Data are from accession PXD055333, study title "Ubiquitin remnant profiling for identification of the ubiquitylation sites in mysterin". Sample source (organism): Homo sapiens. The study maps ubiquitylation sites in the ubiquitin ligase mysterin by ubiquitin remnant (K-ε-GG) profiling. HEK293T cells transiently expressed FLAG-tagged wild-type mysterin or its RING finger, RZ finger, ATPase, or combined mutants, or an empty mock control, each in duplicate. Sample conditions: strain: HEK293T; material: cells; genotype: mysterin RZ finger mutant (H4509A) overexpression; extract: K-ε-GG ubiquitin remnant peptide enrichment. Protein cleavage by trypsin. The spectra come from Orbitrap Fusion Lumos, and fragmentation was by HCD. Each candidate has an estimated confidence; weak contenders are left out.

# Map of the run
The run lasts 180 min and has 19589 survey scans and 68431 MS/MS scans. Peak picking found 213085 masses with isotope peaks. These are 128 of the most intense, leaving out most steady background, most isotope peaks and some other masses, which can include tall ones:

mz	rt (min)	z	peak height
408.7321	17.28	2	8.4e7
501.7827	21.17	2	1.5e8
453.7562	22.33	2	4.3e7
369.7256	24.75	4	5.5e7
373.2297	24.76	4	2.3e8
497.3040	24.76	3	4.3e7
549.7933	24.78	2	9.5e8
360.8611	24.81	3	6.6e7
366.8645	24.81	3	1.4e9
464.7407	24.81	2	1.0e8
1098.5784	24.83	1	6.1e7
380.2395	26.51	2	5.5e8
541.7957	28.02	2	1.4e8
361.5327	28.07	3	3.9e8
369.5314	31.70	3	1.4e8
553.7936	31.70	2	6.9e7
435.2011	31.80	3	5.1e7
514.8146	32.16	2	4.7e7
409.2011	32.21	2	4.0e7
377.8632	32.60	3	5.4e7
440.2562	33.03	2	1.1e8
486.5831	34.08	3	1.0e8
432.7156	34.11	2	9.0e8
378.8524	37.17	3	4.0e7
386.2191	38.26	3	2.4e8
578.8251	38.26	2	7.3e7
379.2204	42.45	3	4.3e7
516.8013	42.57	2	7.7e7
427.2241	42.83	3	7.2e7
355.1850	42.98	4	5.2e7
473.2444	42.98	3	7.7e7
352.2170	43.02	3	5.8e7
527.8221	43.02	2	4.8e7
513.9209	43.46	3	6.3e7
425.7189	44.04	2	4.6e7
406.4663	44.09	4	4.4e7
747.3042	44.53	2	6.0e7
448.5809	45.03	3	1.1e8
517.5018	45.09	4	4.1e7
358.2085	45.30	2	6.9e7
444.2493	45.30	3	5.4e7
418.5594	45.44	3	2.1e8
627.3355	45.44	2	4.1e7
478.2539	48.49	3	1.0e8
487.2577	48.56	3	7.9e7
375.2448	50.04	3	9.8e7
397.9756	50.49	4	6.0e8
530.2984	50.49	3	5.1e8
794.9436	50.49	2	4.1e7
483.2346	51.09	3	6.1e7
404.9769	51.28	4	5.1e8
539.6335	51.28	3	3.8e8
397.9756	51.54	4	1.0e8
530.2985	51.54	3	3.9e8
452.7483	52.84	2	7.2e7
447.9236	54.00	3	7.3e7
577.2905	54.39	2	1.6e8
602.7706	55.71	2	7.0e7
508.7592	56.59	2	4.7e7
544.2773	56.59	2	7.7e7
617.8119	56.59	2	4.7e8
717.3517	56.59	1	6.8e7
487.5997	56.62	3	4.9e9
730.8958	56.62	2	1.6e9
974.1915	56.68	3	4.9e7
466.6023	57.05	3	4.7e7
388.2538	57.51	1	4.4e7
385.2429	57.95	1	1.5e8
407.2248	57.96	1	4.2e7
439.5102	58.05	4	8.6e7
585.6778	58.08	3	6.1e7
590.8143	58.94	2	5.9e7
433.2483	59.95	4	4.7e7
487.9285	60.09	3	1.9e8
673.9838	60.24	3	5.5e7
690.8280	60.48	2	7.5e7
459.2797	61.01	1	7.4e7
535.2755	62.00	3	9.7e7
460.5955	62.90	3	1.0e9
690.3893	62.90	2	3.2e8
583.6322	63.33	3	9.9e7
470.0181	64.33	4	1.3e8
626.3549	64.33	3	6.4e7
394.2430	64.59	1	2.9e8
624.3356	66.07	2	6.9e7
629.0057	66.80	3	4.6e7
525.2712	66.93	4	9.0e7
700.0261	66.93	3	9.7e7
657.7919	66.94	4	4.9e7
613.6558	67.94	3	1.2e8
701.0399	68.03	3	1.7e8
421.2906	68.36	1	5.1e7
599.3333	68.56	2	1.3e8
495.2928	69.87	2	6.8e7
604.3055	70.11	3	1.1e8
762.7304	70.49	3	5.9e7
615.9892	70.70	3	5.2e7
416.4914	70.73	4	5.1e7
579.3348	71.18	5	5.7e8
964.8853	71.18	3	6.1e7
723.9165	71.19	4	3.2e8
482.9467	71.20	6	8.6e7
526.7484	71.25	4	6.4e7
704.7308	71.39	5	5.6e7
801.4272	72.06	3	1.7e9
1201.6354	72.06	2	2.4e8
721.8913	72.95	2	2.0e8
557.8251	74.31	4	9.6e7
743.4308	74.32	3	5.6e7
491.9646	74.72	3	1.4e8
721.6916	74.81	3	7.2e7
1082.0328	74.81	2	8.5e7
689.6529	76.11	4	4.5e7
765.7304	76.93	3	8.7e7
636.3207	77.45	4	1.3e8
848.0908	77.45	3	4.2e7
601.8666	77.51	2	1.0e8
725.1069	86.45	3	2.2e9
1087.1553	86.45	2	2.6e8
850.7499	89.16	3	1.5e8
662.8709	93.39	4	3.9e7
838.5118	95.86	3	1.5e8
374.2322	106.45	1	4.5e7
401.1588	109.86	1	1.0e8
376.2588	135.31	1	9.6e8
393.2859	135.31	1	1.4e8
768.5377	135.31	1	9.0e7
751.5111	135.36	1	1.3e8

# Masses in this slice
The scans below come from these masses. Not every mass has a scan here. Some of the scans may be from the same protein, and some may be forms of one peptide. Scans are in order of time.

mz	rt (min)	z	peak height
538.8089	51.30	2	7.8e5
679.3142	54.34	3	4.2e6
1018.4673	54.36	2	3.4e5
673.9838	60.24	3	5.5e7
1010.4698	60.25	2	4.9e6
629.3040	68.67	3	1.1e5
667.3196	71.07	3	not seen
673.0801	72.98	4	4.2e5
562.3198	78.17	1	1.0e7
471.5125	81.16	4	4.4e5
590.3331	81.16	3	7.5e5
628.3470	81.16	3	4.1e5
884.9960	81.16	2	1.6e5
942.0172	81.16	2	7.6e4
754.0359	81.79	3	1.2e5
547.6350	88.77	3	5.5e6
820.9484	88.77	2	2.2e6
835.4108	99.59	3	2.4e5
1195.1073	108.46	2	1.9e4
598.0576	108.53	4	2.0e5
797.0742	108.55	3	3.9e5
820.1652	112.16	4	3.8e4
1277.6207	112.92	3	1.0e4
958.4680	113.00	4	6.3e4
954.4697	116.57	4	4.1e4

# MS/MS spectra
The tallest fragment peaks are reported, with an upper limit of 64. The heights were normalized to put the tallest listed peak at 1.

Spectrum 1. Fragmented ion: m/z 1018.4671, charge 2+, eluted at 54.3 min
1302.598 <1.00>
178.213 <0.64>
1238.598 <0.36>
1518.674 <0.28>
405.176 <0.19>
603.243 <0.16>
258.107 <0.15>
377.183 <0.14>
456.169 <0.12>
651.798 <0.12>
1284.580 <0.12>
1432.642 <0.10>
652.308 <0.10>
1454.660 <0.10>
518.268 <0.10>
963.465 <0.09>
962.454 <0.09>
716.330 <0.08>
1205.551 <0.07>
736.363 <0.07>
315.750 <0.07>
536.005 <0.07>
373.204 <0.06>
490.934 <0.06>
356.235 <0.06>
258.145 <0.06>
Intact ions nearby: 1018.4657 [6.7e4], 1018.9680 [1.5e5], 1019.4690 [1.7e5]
Marked peaks: 736.363 -> y5 | 962.454 -> y7 | 1205.551 -> y10 | 1302.598 -> y11 | 651.798 -> y11²⁺ | 716.330 -> y12²⁺ | 1518.674 -> y13 | 258.107 -> b3 | 405.176 -> b4 | 518.268 -> b5 | 258.145 -> y2-H2O | 1238.598 -> y11-CH4SO | 1284.580 -> y11-H2O | 377.183 -> a4 | 963.465 -> y7+i
Best candidate: AADFLSEPEGGPEM[Oxidation]AK[GG]EK
Confidence in the match: very likely, 90%
From: E3 ubiquitin-protein ligase RNF213 (RNF213, Q63HN8)

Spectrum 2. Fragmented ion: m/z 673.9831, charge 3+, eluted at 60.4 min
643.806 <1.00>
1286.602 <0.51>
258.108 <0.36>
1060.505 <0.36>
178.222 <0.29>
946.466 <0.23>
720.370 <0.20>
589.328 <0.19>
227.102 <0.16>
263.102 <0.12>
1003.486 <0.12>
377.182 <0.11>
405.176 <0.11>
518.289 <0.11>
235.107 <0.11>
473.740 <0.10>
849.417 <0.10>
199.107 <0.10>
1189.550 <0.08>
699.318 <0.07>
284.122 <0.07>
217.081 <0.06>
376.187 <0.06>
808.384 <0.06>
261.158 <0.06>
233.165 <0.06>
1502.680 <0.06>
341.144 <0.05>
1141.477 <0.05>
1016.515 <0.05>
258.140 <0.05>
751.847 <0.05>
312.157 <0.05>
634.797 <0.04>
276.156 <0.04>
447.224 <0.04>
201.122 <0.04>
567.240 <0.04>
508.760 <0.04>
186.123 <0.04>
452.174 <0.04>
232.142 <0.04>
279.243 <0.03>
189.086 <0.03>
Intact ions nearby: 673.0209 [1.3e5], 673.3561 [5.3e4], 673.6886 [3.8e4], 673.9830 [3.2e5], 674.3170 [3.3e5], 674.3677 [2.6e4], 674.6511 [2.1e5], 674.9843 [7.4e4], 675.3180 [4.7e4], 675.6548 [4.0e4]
Relative to scan 1, the neutral mass is about 15.99 Da lighter. Recurring here: that scan's b3 and b4. Shifted by that mass, divided by the ion's charge: that scan's y5 to 720.370, y7 to 946.466, y10 to 1189.550, y11 to 1286.602, y11²⁺ to 643.806.
Marked peaks: 276.156 -> y2 | 518.289 -> y3 | 589.328 -> y4 | 720.370 -> y5 | 849.417 -> y6 | 946.466 -> y7 | 473.740 -> y7²⁺ | 1003.486 -> y8 | 1060.505 -> y9 | 1189.550 -> y10 | 1286.602 -> y11 | 643.806 -> y11²⁺ | 1502.680 -> y13 | 751.847 -> y13²⁺ | 808.384 -> y14²⁺ | 258.108 -> b3 | 405.176 -> b4 | 634.797 -> y11-H2O²⁺ | 699.318 -> y12-H2O²⁺ | 377.182 -> a4 | 189.086 -> int(SE-CO) | 199.107 -> int(EP-CO) | 201.122 -> int(LS) | 217.081 -> int(SE) | 227.102 -> int(EP) | 233.165 -> int(FL-CO) | 235.107 -> int(DF-CO) | 261.158 -> int(FL) | 263.102 -> int(DF) | 284.122 -> int(PEG) | 341.144 -> int(PEGG) | 376.187 -> int(DFL) | 447.224 -> int(ADFL) | 567.240 -> int(PEGGPE)
Best candidate: AADFLSEPEGGPEMAK[GG]EK
Confidence in the match: near certain, 99%
From: E3 ubiquitin-protein ligase RNF213 (RNF213, Q63HN8)

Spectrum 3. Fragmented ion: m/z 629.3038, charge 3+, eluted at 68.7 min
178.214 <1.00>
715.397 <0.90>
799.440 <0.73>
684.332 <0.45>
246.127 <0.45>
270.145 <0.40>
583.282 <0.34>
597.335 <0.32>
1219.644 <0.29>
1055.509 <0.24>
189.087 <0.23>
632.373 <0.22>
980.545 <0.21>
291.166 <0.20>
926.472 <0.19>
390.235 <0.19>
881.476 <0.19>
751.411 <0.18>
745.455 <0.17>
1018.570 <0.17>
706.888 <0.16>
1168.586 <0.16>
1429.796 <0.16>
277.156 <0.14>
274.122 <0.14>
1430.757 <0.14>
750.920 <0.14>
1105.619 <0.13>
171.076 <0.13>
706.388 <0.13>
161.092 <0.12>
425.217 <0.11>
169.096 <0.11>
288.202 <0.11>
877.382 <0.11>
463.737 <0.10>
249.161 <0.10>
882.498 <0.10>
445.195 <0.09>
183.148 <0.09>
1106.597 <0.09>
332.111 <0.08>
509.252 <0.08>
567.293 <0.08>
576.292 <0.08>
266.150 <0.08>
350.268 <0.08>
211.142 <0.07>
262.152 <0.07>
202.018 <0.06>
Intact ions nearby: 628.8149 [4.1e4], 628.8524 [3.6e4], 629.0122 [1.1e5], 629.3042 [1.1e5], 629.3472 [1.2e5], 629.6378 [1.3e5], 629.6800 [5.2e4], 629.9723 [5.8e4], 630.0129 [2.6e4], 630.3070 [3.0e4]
Marked peaks: 262.152 -> y2 | 425.217 -> y3 | 583.282 -> y5 | 684.332 -> y6 | 926.472 -> y7 | 463.737 -> y7²⁺ | 1055.509 -> y8 | 1168.586 -> y9 | 274.122 -> b2 | 576.292 -> y9-NH3²⁺ | 246.127 -> a2 | 332.111 -> int(EDS) | 445.195 -> int(LEDS)
Best candidate: C[Carbamidomethyl]LEDSILEK[GG]TSAYSR
Confidence in the match: near certain, 99%
From: E3 ubiquitin-protein ligase RNF213 (RNF213, Q63HN8)

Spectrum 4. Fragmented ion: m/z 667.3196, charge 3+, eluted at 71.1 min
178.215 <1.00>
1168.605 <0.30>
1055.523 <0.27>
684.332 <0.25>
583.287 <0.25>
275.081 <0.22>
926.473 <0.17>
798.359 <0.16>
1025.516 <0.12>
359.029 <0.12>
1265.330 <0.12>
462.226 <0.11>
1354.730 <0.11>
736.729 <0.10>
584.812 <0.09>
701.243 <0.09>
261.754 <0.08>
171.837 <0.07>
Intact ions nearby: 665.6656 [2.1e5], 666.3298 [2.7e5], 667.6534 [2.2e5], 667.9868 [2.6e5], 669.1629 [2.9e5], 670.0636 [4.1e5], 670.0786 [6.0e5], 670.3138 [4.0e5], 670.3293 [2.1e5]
Relative to scan 3, this peptide measures about 114.05 Da heavier. Shared peaks include scan 3's y5, y6, y7, y8 and y9.
Marked peaks: 583.287 -> y5 | 684.332 -> y6 | 926.473 -> y7 | 1055.523 -> y8 | 1168.605 -> y9 | 584.812 -> y9²⁺ | 275.081 -> b2 | 701.243 -> b6-H2O
Best candidate: NC[Carbamidomethyl]LEDSILEK[GG]TSAYSR
Confidence in the match: very likely, 90%
From: E3 ubiquitin-protein ligase RNF213 (RNF213, Q63HN8)

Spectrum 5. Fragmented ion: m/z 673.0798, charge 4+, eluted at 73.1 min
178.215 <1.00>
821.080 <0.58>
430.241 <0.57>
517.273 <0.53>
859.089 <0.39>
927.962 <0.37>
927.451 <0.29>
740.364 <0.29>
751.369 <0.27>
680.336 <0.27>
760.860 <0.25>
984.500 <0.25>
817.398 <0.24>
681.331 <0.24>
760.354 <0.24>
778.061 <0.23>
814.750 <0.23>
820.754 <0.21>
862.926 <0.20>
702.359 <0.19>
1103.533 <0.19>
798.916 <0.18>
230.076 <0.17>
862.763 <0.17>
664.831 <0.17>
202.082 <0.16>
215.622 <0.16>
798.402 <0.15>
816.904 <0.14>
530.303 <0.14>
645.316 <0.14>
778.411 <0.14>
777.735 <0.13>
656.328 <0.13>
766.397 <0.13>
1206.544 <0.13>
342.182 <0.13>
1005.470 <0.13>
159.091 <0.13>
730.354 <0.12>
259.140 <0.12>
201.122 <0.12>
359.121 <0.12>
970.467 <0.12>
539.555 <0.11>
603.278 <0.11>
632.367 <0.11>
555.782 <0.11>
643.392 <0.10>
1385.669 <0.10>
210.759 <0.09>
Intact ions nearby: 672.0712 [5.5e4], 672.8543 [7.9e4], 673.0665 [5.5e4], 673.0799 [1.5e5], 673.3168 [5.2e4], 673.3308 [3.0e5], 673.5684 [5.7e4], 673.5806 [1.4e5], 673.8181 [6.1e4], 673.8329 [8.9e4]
Marked peaks: 430.241 -> y4 | 215.622 -> y4²⁺ | 517.273 -> y5 | 259.140 -> y5²⁺ | 680.336 -> y6 | 751.369 -> y7 | 798.402 -> y13²⁺ | 862.926 -> y14²⁺ | 927.451 -> y15²⁺ | 656.328 -> y16³⁺ | 777.735 -> y19³⁺ | 820.754 -> y20³⁺ | 859.089 -> y21³⁺ | 230.076 -> b2 | 359.121 -> b3 | 1005.470 -> b16²⁺ | 202.082 -> a2
Best candidate: NDELNHLEEEGRFLK[GG]AYSPASR
Confidence in the match: near certain, 99%
From: E3 ubiquitin-protein ligase RNF213 (RNF213, Q63HN8)

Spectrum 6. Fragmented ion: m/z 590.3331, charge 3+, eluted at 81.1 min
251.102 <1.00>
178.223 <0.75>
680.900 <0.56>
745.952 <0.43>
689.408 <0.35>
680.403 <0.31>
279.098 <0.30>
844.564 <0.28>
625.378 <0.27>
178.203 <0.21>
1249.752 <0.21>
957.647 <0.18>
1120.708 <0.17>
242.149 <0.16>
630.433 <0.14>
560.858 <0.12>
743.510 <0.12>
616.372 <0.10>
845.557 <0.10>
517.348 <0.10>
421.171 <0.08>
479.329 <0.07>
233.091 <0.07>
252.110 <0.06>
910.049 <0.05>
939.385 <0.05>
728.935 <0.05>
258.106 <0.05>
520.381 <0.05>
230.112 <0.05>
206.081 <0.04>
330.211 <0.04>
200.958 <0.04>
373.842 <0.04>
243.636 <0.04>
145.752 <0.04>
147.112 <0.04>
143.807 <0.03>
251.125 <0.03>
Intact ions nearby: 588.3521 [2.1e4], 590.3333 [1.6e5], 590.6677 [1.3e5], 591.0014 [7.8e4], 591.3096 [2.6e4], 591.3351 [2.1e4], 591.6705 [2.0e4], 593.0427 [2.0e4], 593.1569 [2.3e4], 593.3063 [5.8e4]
Marked peaks: 147.112 -> y1 | 517.348 -> y3 | 630.433 -> y4 | 743.510 -> y5 | 844.564 -> y6 | 957.647 -> y7 | 479.329 -> y7²⁺ | 1120.708 -> y8 | 560.858 -> y8²⁺ | 1249.752 -> y9 | 625.378 -> y9²⁺ | 689.408 -> y10²⁺ | 745.952 -> y11²⁺ | 279.098 -> b2 | 616.372 -> y9-H2O²⁺ | 680.403 -> y10-H2O²⁺ | 680.900 -> y10-NH3²⁺ | 251.102 -> a2 | 230.112 -> int(QE-CO) | 242.149 -> int(IQ) | 258.106 -> int(QE) | 421.171 -> int(QEY)
Best candidate: DYIQEYLTLLK[GG]KK
Confidence in the match: toss-up, 45%
Other possibilities: DYIQEYLTLLKK[GG]K (toss-up, 45%); DYIQEYLTLLKKK[GG] (long shot, 10%)
From: E3 ubiquitin-protein ligase RNF213 (RNF213, Q63HN8)

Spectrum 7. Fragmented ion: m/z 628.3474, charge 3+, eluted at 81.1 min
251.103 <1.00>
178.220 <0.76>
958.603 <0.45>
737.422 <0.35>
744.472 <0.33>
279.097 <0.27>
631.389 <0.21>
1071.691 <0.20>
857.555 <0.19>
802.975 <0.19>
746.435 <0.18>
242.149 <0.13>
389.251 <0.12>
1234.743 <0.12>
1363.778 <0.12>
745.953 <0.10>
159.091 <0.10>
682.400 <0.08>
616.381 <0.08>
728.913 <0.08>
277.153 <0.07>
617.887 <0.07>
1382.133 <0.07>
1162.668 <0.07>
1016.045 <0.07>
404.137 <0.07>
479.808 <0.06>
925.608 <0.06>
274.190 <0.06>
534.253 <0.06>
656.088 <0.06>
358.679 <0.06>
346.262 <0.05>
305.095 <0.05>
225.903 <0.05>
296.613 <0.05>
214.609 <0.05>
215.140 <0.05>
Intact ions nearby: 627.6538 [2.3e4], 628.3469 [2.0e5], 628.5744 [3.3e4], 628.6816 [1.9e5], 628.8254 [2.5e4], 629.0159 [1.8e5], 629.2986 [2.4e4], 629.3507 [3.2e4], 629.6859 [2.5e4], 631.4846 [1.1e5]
Marked peaks: 389.251 -> y2 | 631.389 -> y3 | 744.472 -> y4 | 857.555 -> y5 | 958.603 -> y6 | 479.808 -> y6²⁺ | 1071.691 -> y7 | 1234.743 -> y8 | 617.887 -> y8²⁺ | 1363.778 -> y9 | 682.400 -> y9²⁺ | 746.435 -> y10²⁺ | 802.975 -> y11²⁺ | 279.097 -> b2 | 737.422 -> y10-H2O²⁺ | 251.103 -> a2 | 215.140 -> int(LT) | 242.149 -> int(IQ) | 277.153 -> int(YI) | 534.253 -> int(YIQE)
Best candidate: DYIQEYLTLLK[GG]K[GG]K
Confidence in the match: toss-up, 55%
Other possibilities: DYIQEYLTLLK[GG]KK[GG] (long shot, 5%)
From: E3 ubiquitin-protein ligase RNF213 (RNF213, Q63HN8), if the peptide is right

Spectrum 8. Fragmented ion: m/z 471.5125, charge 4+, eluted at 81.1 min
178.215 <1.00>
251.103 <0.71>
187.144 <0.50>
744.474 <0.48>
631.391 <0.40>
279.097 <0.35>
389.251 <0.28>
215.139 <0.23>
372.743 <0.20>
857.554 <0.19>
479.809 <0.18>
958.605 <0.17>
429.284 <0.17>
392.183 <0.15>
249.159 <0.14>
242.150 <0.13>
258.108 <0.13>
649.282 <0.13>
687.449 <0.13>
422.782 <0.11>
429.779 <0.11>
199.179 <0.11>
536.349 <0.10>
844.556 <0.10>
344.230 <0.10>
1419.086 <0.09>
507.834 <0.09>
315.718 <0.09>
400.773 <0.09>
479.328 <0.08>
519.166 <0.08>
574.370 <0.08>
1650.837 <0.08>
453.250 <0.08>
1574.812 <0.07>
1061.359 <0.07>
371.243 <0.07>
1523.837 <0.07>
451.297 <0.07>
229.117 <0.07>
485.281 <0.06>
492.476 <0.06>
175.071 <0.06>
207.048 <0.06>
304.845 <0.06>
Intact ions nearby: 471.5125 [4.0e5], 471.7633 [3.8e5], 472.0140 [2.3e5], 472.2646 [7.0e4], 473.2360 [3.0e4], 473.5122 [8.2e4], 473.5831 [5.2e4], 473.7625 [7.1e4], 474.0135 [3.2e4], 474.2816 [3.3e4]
Marked peaks: 389.251 -> y2 | 631.391 -> y3 | 744.474 -> y4 | 372.743 -> y4²⁺ | 857.554 -> y5 | 429.284 -> y5²⁺ | 958.605 -> y6 | 479.809 -> y6²⁺ | 536.349 -> y7²⁺ | 279.097 -> b2 | 392.183 -> b3 | 649.282 -> b5 | 371.243 -> y2-H2O | 251.103 -> a2 | 187.144 -> int(LT-CO) | 215.139 -> int(LT) | 242.150 -> int(IQ) | 258.108 -> int(QE) | 485.281 -> int(K[GG]K[GG])
Best candidate: DYIQEYLTLLK[GG]K[GG]K
Confidence in the match: very likely, 90%
From: E3 ubiquitin-protein ligase RNF213 (RNF213, Q63HN8)

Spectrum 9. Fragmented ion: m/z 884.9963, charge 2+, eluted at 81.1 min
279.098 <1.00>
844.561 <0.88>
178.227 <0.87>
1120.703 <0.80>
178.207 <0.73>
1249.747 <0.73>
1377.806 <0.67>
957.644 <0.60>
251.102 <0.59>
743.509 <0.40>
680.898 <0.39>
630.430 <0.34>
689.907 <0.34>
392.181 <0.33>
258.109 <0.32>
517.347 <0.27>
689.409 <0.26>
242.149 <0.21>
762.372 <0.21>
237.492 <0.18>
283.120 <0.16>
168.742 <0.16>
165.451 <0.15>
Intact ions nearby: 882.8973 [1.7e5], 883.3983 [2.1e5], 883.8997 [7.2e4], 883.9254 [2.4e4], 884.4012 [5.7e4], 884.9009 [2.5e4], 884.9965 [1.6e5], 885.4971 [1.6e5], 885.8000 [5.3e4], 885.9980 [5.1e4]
Compared with scan 8, the neutral mass is about 114.04 Da lighter. The peaks in common include that scan's b2 and b3. Shifted by that mass: scan 8's y3 to 517.347, y4 to 630.430, y5 to 743.509, y6 to 844.561.
Marked peaks: 517.347 -> y3 | 630.430 -> y4 | 743.509 -> y5 | 844.561 -> y6 | 957.644 -> y7 | 1120.703 -> y8 | 1249.747 -> y9 | 1377.806 -> y10 | 689.409 -> y10²⁺ | 279.098 -> b2 | 392.181 -> b3 | 680.898 -> y10-NH3²⁺ | 251.102 -> a2 | 242.149 -> int(IQ) | 258.109 -> int(QE) | 689.907 -> y10²⁺+i
Best candidate: DYIQEYLTLLKK[GG]K
Confidence in the match: toss-up, 50%
Other possibilities: DYIQEYLTLLK[GG]KK (toss-up, 45%)
From: E3 ubiquitin-protein ligase RNF213 (RNF213, Q63HN8)

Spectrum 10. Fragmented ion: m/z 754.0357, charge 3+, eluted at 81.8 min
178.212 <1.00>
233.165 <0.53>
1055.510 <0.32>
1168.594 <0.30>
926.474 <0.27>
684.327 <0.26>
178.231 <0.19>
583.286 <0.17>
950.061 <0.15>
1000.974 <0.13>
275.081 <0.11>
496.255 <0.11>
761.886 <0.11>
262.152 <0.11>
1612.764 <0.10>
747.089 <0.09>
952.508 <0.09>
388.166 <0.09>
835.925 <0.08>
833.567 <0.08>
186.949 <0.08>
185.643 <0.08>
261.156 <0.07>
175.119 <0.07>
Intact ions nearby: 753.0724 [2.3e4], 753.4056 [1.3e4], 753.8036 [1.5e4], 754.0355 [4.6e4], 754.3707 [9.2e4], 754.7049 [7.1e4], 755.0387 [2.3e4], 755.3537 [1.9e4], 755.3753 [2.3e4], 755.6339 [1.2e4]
Against scan 4, the neutral mass is about 260.15 Da heavier. Recurring here: that scan's y5, y6, y7, y8 and y9.
Marked peaks: 175.119 -> y1 | 262.152 -> y2 | 496.255 -> y4 | 583.286 -> y5 | 684.327 -> y6 | 926.474 -> y7 | 1055.510 -> y8 | 1168.594 -> y9 | 1612.764 -> y13 | 261.156 -> b2 | 233.165 -> a2 | 275.081 -> int(NC[Carbamidomethyl]) | 388.166 -> int(INC[Carbamidomethyl])
Best candidate: FINC[Carbamidomethyl]LEDSILEK[GG]TSAYSR
Confidence in the match: near certain, 99%
From: E3 ubiquitin-protein ligase RNF213 (RNF213, Q63HN8)

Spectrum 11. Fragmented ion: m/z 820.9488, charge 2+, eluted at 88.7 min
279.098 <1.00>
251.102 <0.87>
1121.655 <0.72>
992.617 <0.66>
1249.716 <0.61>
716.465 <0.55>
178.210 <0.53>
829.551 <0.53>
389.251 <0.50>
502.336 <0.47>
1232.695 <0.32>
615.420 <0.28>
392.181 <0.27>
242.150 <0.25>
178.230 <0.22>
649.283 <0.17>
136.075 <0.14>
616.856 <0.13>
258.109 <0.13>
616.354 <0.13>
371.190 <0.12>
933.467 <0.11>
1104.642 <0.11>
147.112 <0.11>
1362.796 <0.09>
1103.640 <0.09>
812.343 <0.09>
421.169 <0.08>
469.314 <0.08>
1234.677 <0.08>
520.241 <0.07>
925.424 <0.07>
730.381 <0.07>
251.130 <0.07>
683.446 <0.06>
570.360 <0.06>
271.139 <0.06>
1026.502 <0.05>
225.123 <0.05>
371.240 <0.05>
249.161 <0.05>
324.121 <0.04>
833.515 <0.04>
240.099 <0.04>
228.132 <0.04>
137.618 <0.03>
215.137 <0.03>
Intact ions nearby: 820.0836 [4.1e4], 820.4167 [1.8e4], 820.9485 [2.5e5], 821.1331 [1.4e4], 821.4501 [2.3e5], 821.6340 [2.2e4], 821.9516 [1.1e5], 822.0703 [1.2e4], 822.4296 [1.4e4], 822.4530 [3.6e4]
Relative to scan 8, the neutral mass is about 242.14 Da lighter. Recurring here: that scan's b2, b3, b5 and y2. Shifted by that mass: scan 8's y4 to 502.336 (y3 here), y5 to 615.420 (y4 here), y6 to 716.465 (y5 here).
Marked peaks: 147.112 -> y1 | 389.251 -> y2 | 502.336 -> y3 | 615.420 -> y4 | 716.465 -> y5 | 829.551 -> y6 | 992.617 -> y7 | 1121.655 -> y8 | 1249.716 -> y9 | 1362.796 -> y10 | 279.098 -> b2 | 392.181 -> b3 | 520.241 -> b4 | 649.283 -> b5 | 812.343 -> b6 | 925.424 -> b7 | 371.240 -> y2-H2O | 1103.640 -> y8-H2O | 1232.695 -> y9-NH3 | 616.354 -> y9-H2O²⁺ | 251.102 -> a2 | 240.099 -> int(QE-H2O) | 242.150 -> int(IQ) | 258.109 -> int(QE) | 371.190 -> int(IQE) | 421.169 -> int(QEY) | 469.314 -> int(LLK[GG]) | 570.360 -> int(TLLK[GG]) | 136.075 -> imm(Y) | 616.856 -> y9-H2O²⁺+i | 1104.642 -> y8-H2O+i
Best candidate: DYIQEYLTLLK[GG]K
Confidence in the match: near certain, 99%
From: E3 ubiquitin-protein ligase RNF213 (RNF213, Q63HN8)

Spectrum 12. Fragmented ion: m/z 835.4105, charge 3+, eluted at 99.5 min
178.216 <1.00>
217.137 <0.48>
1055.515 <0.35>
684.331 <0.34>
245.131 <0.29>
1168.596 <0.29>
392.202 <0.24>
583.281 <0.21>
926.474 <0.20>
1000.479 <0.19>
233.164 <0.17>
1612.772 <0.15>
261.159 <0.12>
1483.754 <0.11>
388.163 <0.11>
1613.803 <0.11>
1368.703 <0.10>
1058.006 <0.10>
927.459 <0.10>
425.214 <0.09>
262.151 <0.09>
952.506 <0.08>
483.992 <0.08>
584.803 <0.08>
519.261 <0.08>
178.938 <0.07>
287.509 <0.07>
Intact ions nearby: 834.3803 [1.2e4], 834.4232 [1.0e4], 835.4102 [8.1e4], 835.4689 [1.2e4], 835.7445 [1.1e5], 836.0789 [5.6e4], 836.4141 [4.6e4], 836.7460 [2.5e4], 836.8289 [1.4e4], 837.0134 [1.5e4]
Compared with scan 10, this peptide measures about 244.12 Da heavier. Shared peaks include that scan's y2, y5, y6, y7, y8, y9 and y13.
Marked peaks: 262.151 -> y2 | 425.214 -> y3 | 583.281 -> y5 | 684.331 -> y6 | 926.474 -> y7 | 1055.515 -> y8 | 1168.596 -> y9 | 584.803 -> y9²⁺ | 1368.703 -> y11 | 1483.754 -> y12 | 1612.772 -> y13 | 1000.479 -> y16²⁺ | 245.131 -> b2 | 392.202 -> b3 | 519.261 -> y8-H2O²⁺ | 217.137 -> a2 | 233.164 -> int(LF-CO) | 261.159 -> int(LF) | 388.163 -> int(INC[Carbamidomethyl])
Best candidate: MLFINC[Carbamidomethyl]LEDSILEK[GG]TSAYSR
Confidence in the match: near certain, 99%
From: E3 ubiquitin-protein ligase RNF213 (RNF213, Q63HN8)

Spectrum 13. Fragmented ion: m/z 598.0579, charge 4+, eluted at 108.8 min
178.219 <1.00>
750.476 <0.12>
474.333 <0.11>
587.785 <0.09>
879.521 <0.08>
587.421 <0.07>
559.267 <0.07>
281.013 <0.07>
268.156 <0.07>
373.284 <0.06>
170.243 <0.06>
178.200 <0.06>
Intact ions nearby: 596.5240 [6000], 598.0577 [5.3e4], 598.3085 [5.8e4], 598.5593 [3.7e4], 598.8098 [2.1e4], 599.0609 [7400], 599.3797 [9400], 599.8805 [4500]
Marked peaks: 373.284 -> y3 | 474.333 -> y4 | 587.421 -> y5 | 750.476 -> y6 | 879.521 -> y7
Best candidate: YSFHDVK[GG]DYIQEYLTLLK
Confidence in the match: very likely, 90%
From: E3 ubiquitin-protein ligase RNF213 (RNF213, Q63HN8)

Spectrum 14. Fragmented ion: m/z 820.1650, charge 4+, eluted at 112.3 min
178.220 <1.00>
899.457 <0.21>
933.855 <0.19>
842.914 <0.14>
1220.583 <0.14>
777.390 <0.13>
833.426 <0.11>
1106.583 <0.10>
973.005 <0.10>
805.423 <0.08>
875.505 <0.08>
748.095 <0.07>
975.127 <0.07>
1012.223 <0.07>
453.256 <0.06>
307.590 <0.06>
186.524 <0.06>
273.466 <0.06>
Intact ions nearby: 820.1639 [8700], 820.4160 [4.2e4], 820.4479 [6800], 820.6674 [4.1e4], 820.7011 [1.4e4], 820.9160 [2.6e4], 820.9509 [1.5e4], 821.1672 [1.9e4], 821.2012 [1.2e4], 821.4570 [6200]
Marked peaks: 833.426 -> y7 | 1220.583 -> y10 | 805.423 -> b7 | 777.390 -> b12²⁺ | 842.914 -> b13²⁺ | 899.457 -> b14²⁺ | 973.005 -> b15²⁺
Best candidate: KAFITEDK[GG]TELYMLFINC[Carbamidomethyl]LEDSILEK
Confidence in the match: toss-up, 55%
Other possibilities: K[GG]AFITEDKTELYMLFINC[Carbamidomethyl]LEDSILEK (long shot, 30%)
From: E3 ubiquitin-protein ligase RNF213 (RNF213, Q63HN8)

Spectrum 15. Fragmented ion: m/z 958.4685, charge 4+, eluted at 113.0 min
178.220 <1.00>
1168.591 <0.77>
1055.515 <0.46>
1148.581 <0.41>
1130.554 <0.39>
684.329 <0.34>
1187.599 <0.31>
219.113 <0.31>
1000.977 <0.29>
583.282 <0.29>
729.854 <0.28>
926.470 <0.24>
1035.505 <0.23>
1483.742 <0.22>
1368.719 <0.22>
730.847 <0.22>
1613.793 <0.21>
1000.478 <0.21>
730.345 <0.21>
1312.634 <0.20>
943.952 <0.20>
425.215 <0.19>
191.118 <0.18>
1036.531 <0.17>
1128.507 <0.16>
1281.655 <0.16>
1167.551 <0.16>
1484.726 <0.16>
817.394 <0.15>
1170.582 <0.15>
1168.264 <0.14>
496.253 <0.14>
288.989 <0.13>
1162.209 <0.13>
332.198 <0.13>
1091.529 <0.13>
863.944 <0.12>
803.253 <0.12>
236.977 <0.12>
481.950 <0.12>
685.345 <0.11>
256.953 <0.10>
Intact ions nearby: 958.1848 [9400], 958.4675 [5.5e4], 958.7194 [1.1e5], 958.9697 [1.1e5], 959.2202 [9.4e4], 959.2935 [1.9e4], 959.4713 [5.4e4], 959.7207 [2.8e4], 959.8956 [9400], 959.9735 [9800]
Relative to scan 12, this peptide measures about 1326.64 Da heavier. Recurring here: that scan's y5, y6, y7, y8, y9, y11, y12 and y16²⁺.
Marked peaks: 425.215 -> y3 | 496.253 -> y4 | 583.282 -> y5 | 684.329 -> y6 | 926.470 -> y7 | 1055.515 -> y8 | 1168.591 -> y9 | 1368.719 -> y11 | 1483.742 -> y12 | 1000.478 -> y16²⁺ | 1130.554 -> y18²⁺ | 219.113 -> b2 | 332.198 -> b3 | 1035.505 -> b9 | 1148.581 -> b10 | 729.854 -> b12²⁺ | 191.118 -> a2 | 1000.977 -> y16²⁺+i
Best candidate: AFITEDKTELYM[Oxidation]LFINC[Carbamidomethyl]LEDSILEK[GG]TSAYSR
Confidence in the match: near certain, 99%
From: E3 ubiquitin-protein ligase RNF213 (RNF213, Q63HN8)

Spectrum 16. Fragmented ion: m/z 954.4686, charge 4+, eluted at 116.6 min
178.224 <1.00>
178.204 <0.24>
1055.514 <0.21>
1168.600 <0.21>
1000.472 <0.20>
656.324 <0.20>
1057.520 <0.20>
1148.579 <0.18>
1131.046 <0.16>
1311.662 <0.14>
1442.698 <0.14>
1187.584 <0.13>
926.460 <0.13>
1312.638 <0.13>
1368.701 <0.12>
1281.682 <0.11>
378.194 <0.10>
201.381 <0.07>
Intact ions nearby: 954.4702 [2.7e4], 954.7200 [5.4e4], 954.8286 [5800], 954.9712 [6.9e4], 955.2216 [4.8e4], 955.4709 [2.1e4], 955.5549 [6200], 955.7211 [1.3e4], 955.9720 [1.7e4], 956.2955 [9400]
Relative to scan 15, the neutral mass is about 16.00 Da lighter. Recurring here: scan 15's b10, y7, y8, y9, y11 and y16²⁺.
Marked peaks: 926.460 -> y7 | 1055.514 -> y8 | 1168.600 -> y9 | 1281.682 -> y10 | 1368.701 -> y11 | 1000.472 -> y16²⁺ | 1148.579 -> b10 | 1311.662 -> b11 | 656.324 -> b11²⁺ | 1442.698 -> b12
Best candidate: AFITEDKTELYMLFINC[Carbamidomethyl]LEDSILEK[GG]TSAYSR
Confidence in the match: very likely, 90%
From: E3 ubiquitin-protein ligase RNF213 (RNF213, Q63HN8)

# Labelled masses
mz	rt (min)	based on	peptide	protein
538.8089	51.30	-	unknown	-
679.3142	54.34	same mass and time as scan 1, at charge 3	AADFLSEPEGGPEM[Oxidation]AK[GG]EK	RNF213
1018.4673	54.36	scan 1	AADFLSEPEGGPEM[Oxidation]AK[GG]EK	RNF213
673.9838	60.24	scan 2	AADFLSEPEGGPEMAK[GG]EK	RNF213
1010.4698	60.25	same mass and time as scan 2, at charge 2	AADFLSEPEGGPEMAK[GG]EK	RNF213
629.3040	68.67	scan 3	C[Carbamidomethyl]LEDSILEK[GG]TSAYSR	RNF213
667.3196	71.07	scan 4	NC[Carbamidomethyl]LEDSILEK[GG]TSAYSR	RNF213
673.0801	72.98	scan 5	NDELNHLEEEGRFLK[GG]AYSPASR	RNF213
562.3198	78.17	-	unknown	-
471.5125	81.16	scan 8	DYIQEYLTLLK[GG]K[GG]K	RNF213
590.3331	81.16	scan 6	DYIQEYLTLLK[GG]KK (site uncertain)	RNF213
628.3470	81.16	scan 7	DYIQEYLTLLK[GG]K[GG]K (uncertain)	RNF213, if the peptide is right
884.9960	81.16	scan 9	DYIQEYLTLLKK[GG]K (site uncertain)	RNF213
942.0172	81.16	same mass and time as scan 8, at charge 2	DYIQEYLTLLK[GG]K[GG]K	RNF213
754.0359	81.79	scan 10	FINC[Carbamidomethyl]LEDSILEK[GG]TSAYSR	RNF213
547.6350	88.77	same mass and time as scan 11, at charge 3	DYIQEYLTLLK[GG]K	RNF213
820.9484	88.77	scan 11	DYIQEYLTLLK[GG]K	RNF213
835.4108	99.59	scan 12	MLFINC[Carbamidomethyl]LEDSILEK[GG]TSAYSR	RNF213
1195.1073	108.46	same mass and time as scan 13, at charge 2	YSFHDVK[GG]DYIQEYLTLLK	RNF213
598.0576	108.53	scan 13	YSFHDVK[GG]DYIQEYLTLLK	RNF213
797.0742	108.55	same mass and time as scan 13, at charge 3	YSFHDVK[GG]DYIQEYLTLLK	RNF213
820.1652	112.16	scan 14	KAFITEDK[GG]TELYMLFINC[Carbamidomethyl]LEDSILEK (site uncertain)	RNF213
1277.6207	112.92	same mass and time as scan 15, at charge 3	AFITEDKTELYM[Oxidation]LFINC[Carbamidomethyl]LEDSILEK[GG]TSAYSR	RNF213
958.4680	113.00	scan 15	AFITEDKTELYM[Oxidation]LFINC[Carbamidomethyl]LEDSILEK[GG]TSAYSR	RNF213
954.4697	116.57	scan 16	AFITEDKTELYMLFINC[Carbamidomethyl]LEDSILEK[GG]TSAYSR	RNF213

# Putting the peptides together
- Scans 1, 2, 3, 4, 5, 6, 8, 9, 10, 11, 12, 13, 14, 15 and 16: 11 peptides of E3 ubiquitin-protein ligase RNF213 (RNF213, Q63HN8). These scans cover residues 4141-4213 and 4239-4256 of its 5207 residues. Scan 7 may belong here too.